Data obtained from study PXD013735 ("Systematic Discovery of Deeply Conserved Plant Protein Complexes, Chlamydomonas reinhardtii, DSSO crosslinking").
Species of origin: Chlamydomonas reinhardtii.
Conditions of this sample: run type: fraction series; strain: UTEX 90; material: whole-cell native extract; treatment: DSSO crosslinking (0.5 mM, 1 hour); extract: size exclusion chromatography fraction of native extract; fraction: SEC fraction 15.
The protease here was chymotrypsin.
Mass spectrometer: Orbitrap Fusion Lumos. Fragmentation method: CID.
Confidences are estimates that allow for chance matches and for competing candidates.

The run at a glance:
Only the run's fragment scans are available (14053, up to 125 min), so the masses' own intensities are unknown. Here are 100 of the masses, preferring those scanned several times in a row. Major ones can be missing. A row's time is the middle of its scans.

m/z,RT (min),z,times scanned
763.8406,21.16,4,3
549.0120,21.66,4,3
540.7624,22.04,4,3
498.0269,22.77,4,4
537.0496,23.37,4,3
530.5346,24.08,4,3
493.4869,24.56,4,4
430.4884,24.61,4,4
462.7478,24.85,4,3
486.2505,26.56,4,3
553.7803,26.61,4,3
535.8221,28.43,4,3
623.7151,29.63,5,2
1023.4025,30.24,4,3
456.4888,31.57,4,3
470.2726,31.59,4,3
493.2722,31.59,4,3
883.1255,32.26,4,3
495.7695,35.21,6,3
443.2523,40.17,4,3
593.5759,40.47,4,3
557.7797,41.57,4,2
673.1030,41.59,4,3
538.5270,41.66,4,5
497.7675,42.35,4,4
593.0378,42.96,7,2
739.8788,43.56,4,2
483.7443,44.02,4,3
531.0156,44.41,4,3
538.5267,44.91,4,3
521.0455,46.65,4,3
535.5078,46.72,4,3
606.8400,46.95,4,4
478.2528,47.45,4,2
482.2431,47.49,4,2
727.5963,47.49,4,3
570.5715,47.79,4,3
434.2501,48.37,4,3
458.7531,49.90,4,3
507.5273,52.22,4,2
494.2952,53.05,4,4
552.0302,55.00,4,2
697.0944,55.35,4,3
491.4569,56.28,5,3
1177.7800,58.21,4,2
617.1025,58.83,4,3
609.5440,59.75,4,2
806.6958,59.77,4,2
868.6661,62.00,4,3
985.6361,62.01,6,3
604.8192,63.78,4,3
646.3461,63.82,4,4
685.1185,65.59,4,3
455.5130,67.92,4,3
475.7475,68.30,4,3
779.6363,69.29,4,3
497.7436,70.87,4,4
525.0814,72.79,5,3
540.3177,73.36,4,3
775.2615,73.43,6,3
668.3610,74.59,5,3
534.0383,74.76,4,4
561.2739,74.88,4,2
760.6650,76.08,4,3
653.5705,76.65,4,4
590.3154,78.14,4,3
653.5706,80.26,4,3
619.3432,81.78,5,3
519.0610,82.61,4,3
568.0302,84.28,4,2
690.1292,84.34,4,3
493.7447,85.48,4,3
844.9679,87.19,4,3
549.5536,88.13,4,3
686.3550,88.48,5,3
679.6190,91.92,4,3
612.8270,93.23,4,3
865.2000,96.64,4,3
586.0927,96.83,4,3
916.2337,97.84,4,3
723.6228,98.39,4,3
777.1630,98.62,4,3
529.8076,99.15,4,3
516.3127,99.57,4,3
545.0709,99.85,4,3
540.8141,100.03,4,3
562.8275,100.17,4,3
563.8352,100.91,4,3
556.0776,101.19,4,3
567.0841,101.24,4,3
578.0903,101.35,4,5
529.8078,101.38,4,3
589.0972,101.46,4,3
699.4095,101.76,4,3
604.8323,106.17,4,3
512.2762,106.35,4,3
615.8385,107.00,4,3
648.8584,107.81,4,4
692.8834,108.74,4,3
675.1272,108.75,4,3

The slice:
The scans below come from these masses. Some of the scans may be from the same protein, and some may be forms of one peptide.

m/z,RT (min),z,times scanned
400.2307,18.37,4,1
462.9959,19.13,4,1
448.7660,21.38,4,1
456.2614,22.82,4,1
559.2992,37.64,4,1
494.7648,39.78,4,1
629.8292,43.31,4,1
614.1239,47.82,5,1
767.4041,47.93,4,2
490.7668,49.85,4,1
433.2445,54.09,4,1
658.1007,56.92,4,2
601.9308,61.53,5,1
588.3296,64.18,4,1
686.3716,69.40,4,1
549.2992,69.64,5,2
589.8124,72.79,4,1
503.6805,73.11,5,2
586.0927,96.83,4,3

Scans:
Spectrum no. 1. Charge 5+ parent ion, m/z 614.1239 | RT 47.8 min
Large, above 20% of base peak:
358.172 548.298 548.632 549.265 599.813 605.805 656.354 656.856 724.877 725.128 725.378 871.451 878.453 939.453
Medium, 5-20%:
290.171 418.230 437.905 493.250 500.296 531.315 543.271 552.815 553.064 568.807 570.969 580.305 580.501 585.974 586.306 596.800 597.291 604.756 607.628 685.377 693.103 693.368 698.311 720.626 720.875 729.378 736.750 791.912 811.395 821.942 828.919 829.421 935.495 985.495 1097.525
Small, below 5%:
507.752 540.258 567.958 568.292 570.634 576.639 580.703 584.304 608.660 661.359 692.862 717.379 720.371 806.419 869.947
Peptide matches:
  AVQEGNGKTRTQTLDGVIIAAHGADSSRTL [low]
Ions assigned:
507.752  y10++
543.271  y11++
599.813  y12++
656.354  y13++
437.905  y13+++
791.912  y16++
828.919  b16++
878.453  b17++
585.974  b17+++
661.359  b19+++
869.947  b17-NH3++
586.306  b17+++ isotope
656.856  y13++ isotope
829.421  b16++ isotope

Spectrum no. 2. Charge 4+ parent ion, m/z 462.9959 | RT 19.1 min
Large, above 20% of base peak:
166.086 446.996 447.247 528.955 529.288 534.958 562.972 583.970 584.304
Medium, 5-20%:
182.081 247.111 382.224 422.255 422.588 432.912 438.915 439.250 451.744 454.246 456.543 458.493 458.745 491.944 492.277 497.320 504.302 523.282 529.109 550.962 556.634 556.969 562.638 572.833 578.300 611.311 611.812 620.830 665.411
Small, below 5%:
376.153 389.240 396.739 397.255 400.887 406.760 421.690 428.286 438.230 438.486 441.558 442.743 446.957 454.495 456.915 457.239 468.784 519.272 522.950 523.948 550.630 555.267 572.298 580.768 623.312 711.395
Peptide matches:
  VM[Oxidation]ESLEHATKRGAKIY [high]
Ions assigned:
182.081  y1
468.784  y8++
504.302  y9++
572.833  y10++
382.224  y10+++
491.944  y13+++
534.958  y14+++
583.970  y15+++
438.230  y15++++
247.111  b2
376.153  b3
421.690  b7++
556.634  b15+++
446.996  precursor-CH4SO++++
458.493  precursor-H2O++++
447.247  precursor-CH4SO++++ isotope
458.745  precursor-H2O++++ isotope
492.277  y13+++ isotope
556.969  b15+++ isotope
584.304  y15+++ isotope

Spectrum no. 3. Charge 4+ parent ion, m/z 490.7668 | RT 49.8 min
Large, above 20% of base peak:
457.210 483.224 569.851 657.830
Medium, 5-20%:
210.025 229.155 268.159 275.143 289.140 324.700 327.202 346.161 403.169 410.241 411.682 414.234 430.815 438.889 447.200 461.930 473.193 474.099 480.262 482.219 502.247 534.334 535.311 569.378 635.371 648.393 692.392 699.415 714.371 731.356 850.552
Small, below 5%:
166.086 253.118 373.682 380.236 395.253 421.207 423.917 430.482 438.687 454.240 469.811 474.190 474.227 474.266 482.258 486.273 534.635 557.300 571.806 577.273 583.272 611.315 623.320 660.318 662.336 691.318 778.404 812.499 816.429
Peptide matches:
  VHNPENMAEAQLLPRKL [high]
Ions assigned:
469.811  y8++
534.334  y9++
569.851  y10++
380.236  y10+++
635.371  y11++
423.917  y11+++
692.392  y12++
461.930  y12+++
577.273  b5
289.140  b5++
691.318  b6
346.161  b6++
411.682  b7++
447.200  b8++
850.552  y7-NH3
403.169  b7-NH3++
438.687  b8-NH3++

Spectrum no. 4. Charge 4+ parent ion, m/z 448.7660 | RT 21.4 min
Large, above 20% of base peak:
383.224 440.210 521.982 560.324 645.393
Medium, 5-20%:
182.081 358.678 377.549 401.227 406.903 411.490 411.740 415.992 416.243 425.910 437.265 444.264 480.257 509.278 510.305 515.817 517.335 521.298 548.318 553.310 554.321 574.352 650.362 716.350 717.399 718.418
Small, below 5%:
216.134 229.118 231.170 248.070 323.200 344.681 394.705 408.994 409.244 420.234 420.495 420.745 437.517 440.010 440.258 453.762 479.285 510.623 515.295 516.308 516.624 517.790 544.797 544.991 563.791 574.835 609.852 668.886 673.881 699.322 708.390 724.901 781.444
Peptide matches:
  IDKVGAGKHIQAGASKVL [very high]
Ions assigned:
231.170  y2
517.335  y5
574.352  y6
645.393  y7
323.200  y7++
668.886  y14++
718.418  y15++
479.285  y15+++
521.982  y16+++
560.324  y17+++
420.495  y17++++
229.118  b2
453.762  b9++
510.305  b10++
383.224  b11+++
609.852  b12++
406.903  b12+++
425.910  b13+++
673.881  b14++
717.399  b15++
781.444  b16++
521.298  b16+++
554.321  b17+++
708.390  b15-H2O++
444.264  precursor-H2O++++
216.134  internal SK
420.745  y17++++ isotope

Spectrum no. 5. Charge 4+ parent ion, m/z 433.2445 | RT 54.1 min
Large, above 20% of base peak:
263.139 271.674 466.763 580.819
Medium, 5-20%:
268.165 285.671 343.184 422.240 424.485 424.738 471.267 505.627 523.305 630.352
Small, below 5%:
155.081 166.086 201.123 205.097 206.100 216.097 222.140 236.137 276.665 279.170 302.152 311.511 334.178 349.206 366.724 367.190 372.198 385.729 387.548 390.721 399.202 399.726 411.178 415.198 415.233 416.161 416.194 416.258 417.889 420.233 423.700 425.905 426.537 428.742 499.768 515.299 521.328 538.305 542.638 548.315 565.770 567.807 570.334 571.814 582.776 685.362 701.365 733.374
Peptide matches:
  SQRVVDLAEVTAKKW [very high]
Ions assigned:
205.097  y1
366.724  y6++
466.763  y8++
311.511  y8+++
523.305  y9++
349.206  y9+++
580.819  y10++
387.548  y10+++
630.352  y11++
505.627  y13+++
548.315  y14+++
216.097  b2
372.198  b3
471.267  b4
236.137  b4++
570.334  b5
285.671  b5++
685.362  b6
343.184  b6++
399.726  b7++
499.768  b9++
515.299  y4-NH3
422.240  y7-H2O++
571.814  y10-H2O++
276.665  b5-H2O++
334.178  b6-H2O++
390.721  b7-H2O++
428.742  precursor-H2O++++
201.123  internal VT

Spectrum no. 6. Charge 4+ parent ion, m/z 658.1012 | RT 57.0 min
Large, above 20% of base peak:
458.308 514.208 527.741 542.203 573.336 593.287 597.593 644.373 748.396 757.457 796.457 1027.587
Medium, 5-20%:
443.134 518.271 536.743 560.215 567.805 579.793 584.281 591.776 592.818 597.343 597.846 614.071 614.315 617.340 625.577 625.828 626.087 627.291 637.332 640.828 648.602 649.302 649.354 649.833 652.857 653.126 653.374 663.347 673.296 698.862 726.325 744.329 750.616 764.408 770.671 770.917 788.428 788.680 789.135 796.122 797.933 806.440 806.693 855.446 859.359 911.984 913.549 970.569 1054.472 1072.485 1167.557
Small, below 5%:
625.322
Peptide matches:
  HGRQNTLLDVVAINDSGGVKQASHL [high]
Ions assigned:
663.347  y13++
698.862  y14++
748.396  y15++
797.933  y16++
855.446  y17++
911.984  y18++
593.287  b5
518.271  b9++
567.805  b10++
617.340  b11++
652.857  b12++

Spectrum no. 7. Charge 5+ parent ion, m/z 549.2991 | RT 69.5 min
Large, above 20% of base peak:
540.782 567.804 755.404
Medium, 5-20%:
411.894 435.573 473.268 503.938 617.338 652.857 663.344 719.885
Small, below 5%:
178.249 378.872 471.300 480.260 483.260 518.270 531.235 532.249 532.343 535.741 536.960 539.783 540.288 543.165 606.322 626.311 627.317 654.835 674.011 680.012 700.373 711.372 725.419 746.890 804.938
Relative to scan 6, the neutral mass is about 113.08 Da heavier. Shared peaks include scan 6's b9++, b10++, b11++ and b12++. Shifted by that mass, divided by the ion's charge: scan 6's y13++ to 719.885 (y14++ here), y14++ to 755.404 (y15++ here), y15++ to 804.938 (y16++ here).
Peptide matches:
  HGRQNTLLDVVAINDSGGVKQASHLL [low]
Ions assigned:
606.322  y12++
663.344  y13++
719.885  y14++
480.260  y14+++
755.404  y15++
503.938  y15+++
804.938  y16++
536.960  y16+++
518.270  b9++
567.804  b10++
378.872  b10+++
617.338  b11++
411.894  b11+++
652.857  b12++
435.573  b12+++
473.268  b13+++
654.835  y13-NH3++
711.372  y14-NH3++
746.890  y15-NH3++

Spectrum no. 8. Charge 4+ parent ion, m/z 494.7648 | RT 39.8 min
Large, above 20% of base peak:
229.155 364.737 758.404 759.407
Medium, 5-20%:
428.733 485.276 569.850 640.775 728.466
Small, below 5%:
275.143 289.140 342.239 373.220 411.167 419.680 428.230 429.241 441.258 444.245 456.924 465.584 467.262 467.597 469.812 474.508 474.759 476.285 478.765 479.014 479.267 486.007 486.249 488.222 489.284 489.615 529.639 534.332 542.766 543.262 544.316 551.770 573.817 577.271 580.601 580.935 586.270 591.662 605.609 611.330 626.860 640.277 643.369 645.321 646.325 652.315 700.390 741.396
Against scan 3, this peptide measures about 15.99 Da heavier. Shared peaks include that scan's b5, b5++, y8++, y9++ and y10++. Shifted by that mass, divided by the ion's charge: scan 3's b7++ to 419.680, y11++ to 643.369, y12++ to 700.390, y12+++ to 467.262.
Peptide matches:
  VHNPENM[Oxidation]AEAQLLPRKL [high]
Ions assigned:
469.812  y8++
534.332  y9++
569.850  y10++
643.369  y11++
700.390  y12++
467.262  y12+++
577.271  b5
289.140  b5++
419.680  b7++
411.167  b7-NH3++
478.765  precursor-CH4SO++++
467.597  y12+++ isotope
479.014  precursor-CH4SO++++ isotope
479.267  precursor-CH4SO++++ 2nd isotope

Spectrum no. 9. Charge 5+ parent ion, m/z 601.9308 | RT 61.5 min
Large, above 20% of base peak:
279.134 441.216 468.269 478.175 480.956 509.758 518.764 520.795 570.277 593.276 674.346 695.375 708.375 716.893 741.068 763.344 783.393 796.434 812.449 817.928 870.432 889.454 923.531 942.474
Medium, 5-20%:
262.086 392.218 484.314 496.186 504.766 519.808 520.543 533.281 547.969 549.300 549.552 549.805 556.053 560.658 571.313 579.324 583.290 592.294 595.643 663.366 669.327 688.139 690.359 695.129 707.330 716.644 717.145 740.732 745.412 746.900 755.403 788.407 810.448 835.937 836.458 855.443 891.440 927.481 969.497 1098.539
Peptide matches:
  AADVKIVDDSHISVDGKQIKIVSSRDPL [low]
Ions assigned:
674.346  y6
480.956  y13+++
812.449  b8
927.481  b9
783.393  b15++
755.403  y7-H2O

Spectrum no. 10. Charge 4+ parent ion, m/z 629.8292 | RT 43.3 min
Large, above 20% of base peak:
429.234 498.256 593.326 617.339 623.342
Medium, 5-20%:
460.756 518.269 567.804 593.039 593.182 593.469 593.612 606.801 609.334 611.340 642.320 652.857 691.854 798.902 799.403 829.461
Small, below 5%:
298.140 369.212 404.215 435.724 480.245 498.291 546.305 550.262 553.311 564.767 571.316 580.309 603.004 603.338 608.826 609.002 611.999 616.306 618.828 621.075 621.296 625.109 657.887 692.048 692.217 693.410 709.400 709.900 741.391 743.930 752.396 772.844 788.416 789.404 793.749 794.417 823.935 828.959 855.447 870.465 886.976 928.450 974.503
Against scan 6, this peptide measures about 113.09 Da lighter. Recurring here: that scan's b9++, b10++, b11++ and b12++. Shifted by that mass, divided by the ion's charge: scan 6's y13++ to 606.801 (y12++ here), y14++ to 642.320 (y13++ here), y15++ to 691.854 (y14++ here), y16++ to 741.391 (y15++ here), y17++ to 798.902 (y16++ here).
Peptide matches:
  HGRQNTLLDVVAINDSGGVKQASH [high]
Ions assigned:
435.724  y9++
550.262  y11++
606.801  y12++
642.320  y13++
691.854  y14++
741.391  y15++
798.902  y16++
855.447  y17++
793.749  y23+++
404.215  b7++
460.756  b8++
518.269  b9++
567.804  b10++
617.339  b11++
652.857  b12++
709.400  b13++
823.935  b15++
789.404  b7-H2O
608.826  b11-NH3++
709.900  b13++ isotope
799.403  y16++ isotope

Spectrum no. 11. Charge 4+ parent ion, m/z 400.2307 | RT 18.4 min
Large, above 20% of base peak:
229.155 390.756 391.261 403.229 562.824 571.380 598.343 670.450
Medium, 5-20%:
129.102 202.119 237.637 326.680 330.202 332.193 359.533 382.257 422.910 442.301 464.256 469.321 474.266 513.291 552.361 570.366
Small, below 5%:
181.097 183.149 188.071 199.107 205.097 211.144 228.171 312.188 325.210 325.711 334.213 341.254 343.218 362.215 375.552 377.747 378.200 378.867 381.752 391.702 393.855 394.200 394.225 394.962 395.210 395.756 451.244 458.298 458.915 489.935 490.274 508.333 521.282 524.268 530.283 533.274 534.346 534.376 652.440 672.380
Peptide matches:
  KEVVGVRAADVAAGKQ [high]
Ions assigned:
332.193  y3
403.229  y4
202.119  y4++
474.266  y5
237.637  y5++
513.291  b10++
562.824  b11++
375.552  b11+++
598.343  b12++
422.910  b13+++

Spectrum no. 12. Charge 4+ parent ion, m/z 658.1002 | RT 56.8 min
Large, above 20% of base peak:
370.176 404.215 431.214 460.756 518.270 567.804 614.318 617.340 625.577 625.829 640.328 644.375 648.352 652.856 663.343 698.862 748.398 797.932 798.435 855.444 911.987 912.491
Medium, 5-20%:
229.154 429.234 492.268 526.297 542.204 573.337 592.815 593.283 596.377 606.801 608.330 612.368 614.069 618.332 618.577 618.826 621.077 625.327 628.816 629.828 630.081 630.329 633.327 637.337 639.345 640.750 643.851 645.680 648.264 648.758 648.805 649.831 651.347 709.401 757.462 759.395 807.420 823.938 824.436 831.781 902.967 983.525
Same precursor as scan 6 and at about the same time. The peaks in common include scan 6's b11++, b12++, y13++, y14++, y15++, y16++, y17++ and y18++.
Peptide matches:
  HGRQNTLLDVVAINDSGGVKQASHL [high]
Ions assigned:
983.525  y10
492.268  y10++
606.801  y12++
663.343  y13++
698.862  y14++
748.398  y15++
797.932  y16++
855.444  y17++
911.987  y18++
608.330  y18+++
593.283  b5
807.420  b7
404.215  b7++
460.756  b8++
518.270  b9++
567.804  b10++
617.340  b11++
652.856  b12++
709.401  b13++
823.938  b15++
643.851  b12-H2O++
798.435  y16++ isotope
824.436  b15++ isotope
912.491  y18++ isotope

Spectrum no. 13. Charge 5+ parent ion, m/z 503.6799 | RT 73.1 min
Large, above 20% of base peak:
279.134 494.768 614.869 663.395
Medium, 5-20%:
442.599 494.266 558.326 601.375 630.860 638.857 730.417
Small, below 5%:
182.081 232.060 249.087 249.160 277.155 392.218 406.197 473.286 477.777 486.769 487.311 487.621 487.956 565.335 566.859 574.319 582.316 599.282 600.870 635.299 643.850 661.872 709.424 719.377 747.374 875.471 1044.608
Peptide matches:
  INC[Carbamidomethyl]HATSTLVGDIAEVKAIKKVF [low]
Ions assigned:
566.859  y10++
709.424  y13++
473.286  y13+++
635.299  b12++

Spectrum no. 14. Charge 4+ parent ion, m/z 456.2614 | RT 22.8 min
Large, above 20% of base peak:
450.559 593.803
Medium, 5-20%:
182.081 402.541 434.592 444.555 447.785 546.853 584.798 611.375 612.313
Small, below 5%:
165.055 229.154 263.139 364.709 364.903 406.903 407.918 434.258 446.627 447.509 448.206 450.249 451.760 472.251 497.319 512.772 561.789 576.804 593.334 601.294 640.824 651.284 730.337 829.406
Peptide matches:
  RLDSEEVVPGRRPKAL [high]
Ions assigned:
447.785  y8++
497.319  y9++
546.853  y10++
364.903  y10+++
611.375  y11++
407.918  y11+++
472.251  b4
601.294  b5
730.337  b6
829.406  b7
451.760  precursor-H2O++++

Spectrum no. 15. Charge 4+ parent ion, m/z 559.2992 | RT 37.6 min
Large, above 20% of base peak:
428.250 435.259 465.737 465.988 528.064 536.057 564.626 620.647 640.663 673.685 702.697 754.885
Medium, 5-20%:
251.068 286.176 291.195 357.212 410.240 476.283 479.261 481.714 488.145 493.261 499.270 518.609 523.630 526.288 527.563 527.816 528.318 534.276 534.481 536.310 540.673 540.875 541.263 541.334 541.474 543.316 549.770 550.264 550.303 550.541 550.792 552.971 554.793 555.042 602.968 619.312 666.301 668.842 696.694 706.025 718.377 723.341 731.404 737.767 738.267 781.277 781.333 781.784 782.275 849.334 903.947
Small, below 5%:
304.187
Peptide matches:
  KSVIDAGQVARKTVDAC[Carbamidomethyl]RPY [high]
Ions assigned:
666.301  y5
781.333  y6
668.842  y11++
718.377  y12++
564.626  y15+++
903.947  y16++
602.968  y16+++
640.663  y17+++
673.685  y18+++
702.697  y19+++
543.316  b5
523.630  b15+++
526.288  b5-NH3
554.793  precursor-H2O++++
555.042  precursor-NH3++++

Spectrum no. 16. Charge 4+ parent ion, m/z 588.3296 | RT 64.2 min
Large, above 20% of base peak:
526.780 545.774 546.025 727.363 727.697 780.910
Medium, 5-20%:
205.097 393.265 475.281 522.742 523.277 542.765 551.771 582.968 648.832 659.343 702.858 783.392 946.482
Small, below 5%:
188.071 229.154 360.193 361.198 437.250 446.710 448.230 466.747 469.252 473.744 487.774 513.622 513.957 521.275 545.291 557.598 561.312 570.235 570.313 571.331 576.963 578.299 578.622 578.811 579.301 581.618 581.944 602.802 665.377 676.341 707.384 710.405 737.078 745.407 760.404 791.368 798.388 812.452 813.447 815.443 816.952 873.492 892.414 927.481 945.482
Peptide matches:
  AADVKIVDDSHISVDGKQIKIV [low]
Ions assigned:
393.265  y7++
475.281  y13+++
513.622  y14+++
665.377  y18+++
812.452  b8
927.481  b9
676.341  b13++
783.392  b15++
707.384  b20+++
513.957  y14+++ isotope

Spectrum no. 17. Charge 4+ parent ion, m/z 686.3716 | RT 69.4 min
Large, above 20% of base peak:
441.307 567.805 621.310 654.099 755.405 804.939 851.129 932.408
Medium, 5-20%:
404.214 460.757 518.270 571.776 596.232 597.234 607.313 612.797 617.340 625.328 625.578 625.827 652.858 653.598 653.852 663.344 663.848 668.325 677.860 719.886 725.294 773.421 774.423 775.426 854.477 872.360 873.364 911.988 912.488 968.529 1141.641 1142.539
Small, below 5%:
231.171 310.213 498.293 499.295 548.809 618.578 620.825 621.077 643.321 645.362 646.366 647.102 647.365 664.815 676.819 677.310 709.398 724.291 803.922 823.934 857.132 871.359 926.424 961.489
Relative to scan 6, the neutral mass is about 113.08 Da heavier. The peaks in common include scan 6's b9++, b10++, b11++ and b12++. Moved by the same mass, divided by the ion's charge: scan 6's y13++ to 719.886 (y14++ here), y14++ to 755.405 (y15++ here), y15++ to 804.939 (y16++ here), y16++ to 854.477 (y17++ here), y17++ to 911.988 (y18++ here).
Peptide matches:
  HGRQNTLLDVVAINDSGGVKQASHLL [high]
Ions assigned:
548.809  y11++
663.344  y13++
719.886  y14++
755.405  y15++
804.939  y16++
854.477  y17++
911.988  y18++
968.529  y19++
404.214  b7++
460.757  b8++
518.270  b9++
567.805  b10++
617.340  b11++
652.858  b12++
709.398  b13++
823.934  b15++
677.310  b6-NH3
663.848  y13++ isotope
912.488  y18++ isotope

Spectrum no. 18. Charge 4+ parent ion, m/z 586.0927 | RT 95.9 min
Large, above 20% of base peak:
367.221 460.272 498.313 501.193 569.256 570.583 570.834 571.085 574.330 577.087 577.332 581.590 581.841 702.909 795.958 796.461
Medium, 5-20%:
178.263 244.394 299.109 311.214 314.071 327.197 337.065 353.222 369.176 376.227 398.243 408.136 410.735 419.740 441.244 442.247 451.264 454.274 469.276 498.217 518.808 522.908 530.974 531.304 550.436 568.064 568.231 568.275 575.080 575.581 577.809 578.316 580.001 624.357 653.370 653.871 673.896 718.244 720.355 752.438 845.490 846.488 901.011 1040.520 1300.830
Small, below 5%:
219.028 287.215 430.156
Peptide matches:
  RVPTPTVSVVDLVVQVEKKTF [high]
Ions assigned:
653.370  y11++
702.909  y12++
752.438  y13++
530.974  y14+++
454.274  b4
376.227  b7++
419.740  b8++
469.276  b9++
518.808  b10++
795.958  b15++
845.490  b16++
367.221  b7-H2O++
410.735  b8-H2O++
460.272  b9-H2O++
624.357  b12-NH3++
901.011  b17-H2O++
581.590  precursor-H2O++++
531.304  y14+++ isotope
581.841  precursor-H2O++++ isotope
653.871  y11++ isotope
796.461  b15++ isotope

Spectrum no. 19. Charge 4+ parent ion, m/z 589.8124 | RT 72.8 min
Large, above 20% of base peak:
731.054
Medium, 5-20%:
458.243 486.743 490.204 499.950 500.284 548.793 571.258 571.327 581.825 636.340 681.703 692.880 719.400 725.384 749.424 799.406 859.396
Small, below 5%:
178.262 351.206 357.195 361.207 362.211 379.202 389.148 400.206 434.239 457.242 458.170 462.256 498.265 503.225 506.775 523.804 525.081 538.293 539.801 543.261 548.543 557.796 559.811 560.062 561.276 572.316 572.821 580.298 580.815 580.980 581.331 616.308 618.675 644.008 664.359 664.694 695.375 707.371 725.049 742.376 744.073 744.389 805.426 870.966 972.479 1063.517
Peptide matches:
  QVKSQRSQTDLLIDQLHEAF [very high]
Ions assigned:
503.225  y4
616.308  y5
859.396  y7
972.479  y8
486.743  y8++
557.796  y19++++
636.340  b11++
692.880  b12++
462.256  b12+++
749.424  b13++
499.950  b13+++
538.293  b14+++
870.966  b15++
580.980  b15+++
618.675  b16+++
664.359  b17+++
707.371  b18+++
731.054  b19+++
500.284  b13+++ isotope
664.694  b17+++ isotope

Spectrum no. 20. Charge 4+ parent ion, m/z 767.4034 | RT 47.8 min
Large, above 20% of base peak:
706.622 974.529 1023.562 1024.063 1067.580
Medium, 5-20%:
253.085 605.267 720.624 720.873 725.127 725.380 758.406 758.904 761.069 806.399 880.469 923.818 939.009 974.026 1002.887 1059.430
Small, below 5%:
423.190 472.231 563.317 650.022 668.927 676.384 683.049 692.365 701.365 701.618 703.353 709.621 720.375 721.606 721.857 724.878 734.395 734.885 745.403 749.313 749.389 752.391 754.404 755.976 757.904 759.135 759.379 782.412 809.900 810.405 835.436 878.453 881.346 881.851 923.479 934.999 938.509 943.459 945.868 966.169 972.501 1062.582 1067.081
Peptide matches:
  AVQEGNGKTRTQTLDGVIIAAHGADSSRTL [high]
Ions assigned:
563.317  y5
749.389  y7
806.399  y8
943.459  y9
472.231  y9++
734.395  y15++
880.469  y26+++
923.479  y27+++
966.169  y28+++
724.878  y28++++
878.453  b17++
934.999  b18++
1062.582  b21++
754.404  b22+++
835.436  b25+++
725.127  y28++++ isotope
725.380  y28++++ 2nd isotope
923.818  y27+++ isotope

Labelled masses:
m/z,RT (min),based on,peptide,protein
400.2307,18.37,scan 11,KEVVGVRAADVAAGKQ,Uncharacterized protein (A8IW44)
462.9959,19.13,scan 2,VM[Oxidation]ESLEHATKRGAKIY,3-oxoacyl-[acyl-carrier-protein] synthase (A0A2K3D7U3)
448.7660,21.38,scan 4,IDKVGAGKHIQAGASKVL,GAPA
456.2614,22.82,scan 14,RLDSEEVVPGRRPKAL,ODA11
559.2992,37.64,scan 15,KSVIDAGQVARKTVDAC[Carbamidomethyl]RPY,ODA11
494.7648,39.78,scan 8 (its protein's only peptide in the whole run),VHNPENM[Oxidation]AEAQLLPRKL,Uncharacterized protein (A8IMR9) (rests on one peptide)
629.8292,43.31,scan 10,HGRQNTLLDVVAINDSGGVKQASH,GAPA
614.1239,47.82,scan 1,AVQEGNGKTRTQTLDGVIIAAHGADSSRTL (uncertain),"Uncharacterized protein (A8IW44), if the peptide is right"
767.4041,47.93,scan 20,AVQEGNGKTRTQTLDGVIIAAHGADSSRTL,Uncharacterized protein (A8IW44)
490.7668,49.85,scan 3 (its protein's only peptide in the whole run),VHNPENMAEAQLLPRKL,Uncharacterized protein (A8IMR9) (rests on one peptide)
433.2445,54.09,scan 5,SQRVVDLAEVTAKKW,GAPA
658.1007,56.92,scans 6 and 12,HGRQNTLLDVVAINDSGGVKQASHL,GAPA
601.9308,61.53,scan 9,AADVKIVDDSHISVDGKQIKIVSSRDPL (uncertain),"GAPA, if the peptide is right"
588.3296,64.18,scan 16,AADVKIVDDSHISVDGKQIKIV (only a guess),"GAPA, if the peptide is right"
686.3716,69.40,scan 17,HGRQNTLLDVVAINDSGGVKQASHLL,GAPA
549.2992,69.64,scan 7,HGRQNTLLDVVAINDSGGVKQASHLL (uncertain),"GAPA, if the peptide is right"
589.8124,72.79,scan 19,QVKSQRSQTDLLIDQLHEAF,ODA11
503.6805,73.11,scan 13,INC[Carbamidomethyl]HATSTLVGDIAEVKAIKKVF (uncertain),"3-oxoacyl-[acyl-carrier-protein] synthase (A0A2K3D7U3), if the peptide is right"
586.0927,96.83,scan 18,RVPTPTVSVVDLVVQVEKKTF,GAPA

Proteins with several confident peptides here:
- Scans 4, 5, 6, 10, 12, 17 and 18: 6 peptides of Glyceraldehyde-3-phosphate dehydrogenase A, chloroplastic (GAPA, P50362). These scans cover residues 57-82, 139-156, 271-291 and 358-372 of its 374 residues. Scans 7, 9 and 16 may belong here too.
- Scans 11 and 20: 2 peptides of Uncharacterized protein (CHLRE_17g734450v5, A8IW44). These scans cover residues 57-86 and 138-153 of its 153 residues. Scan 1 may belong here too.
- Scans 14, 15 and 19: 3 peptides of Dynein alpha chain, flagellar outer arm (ODA11, Q39610). These scans cover residues 997-1016, 1489-1504 and 3118-3137 of its 4499 residues.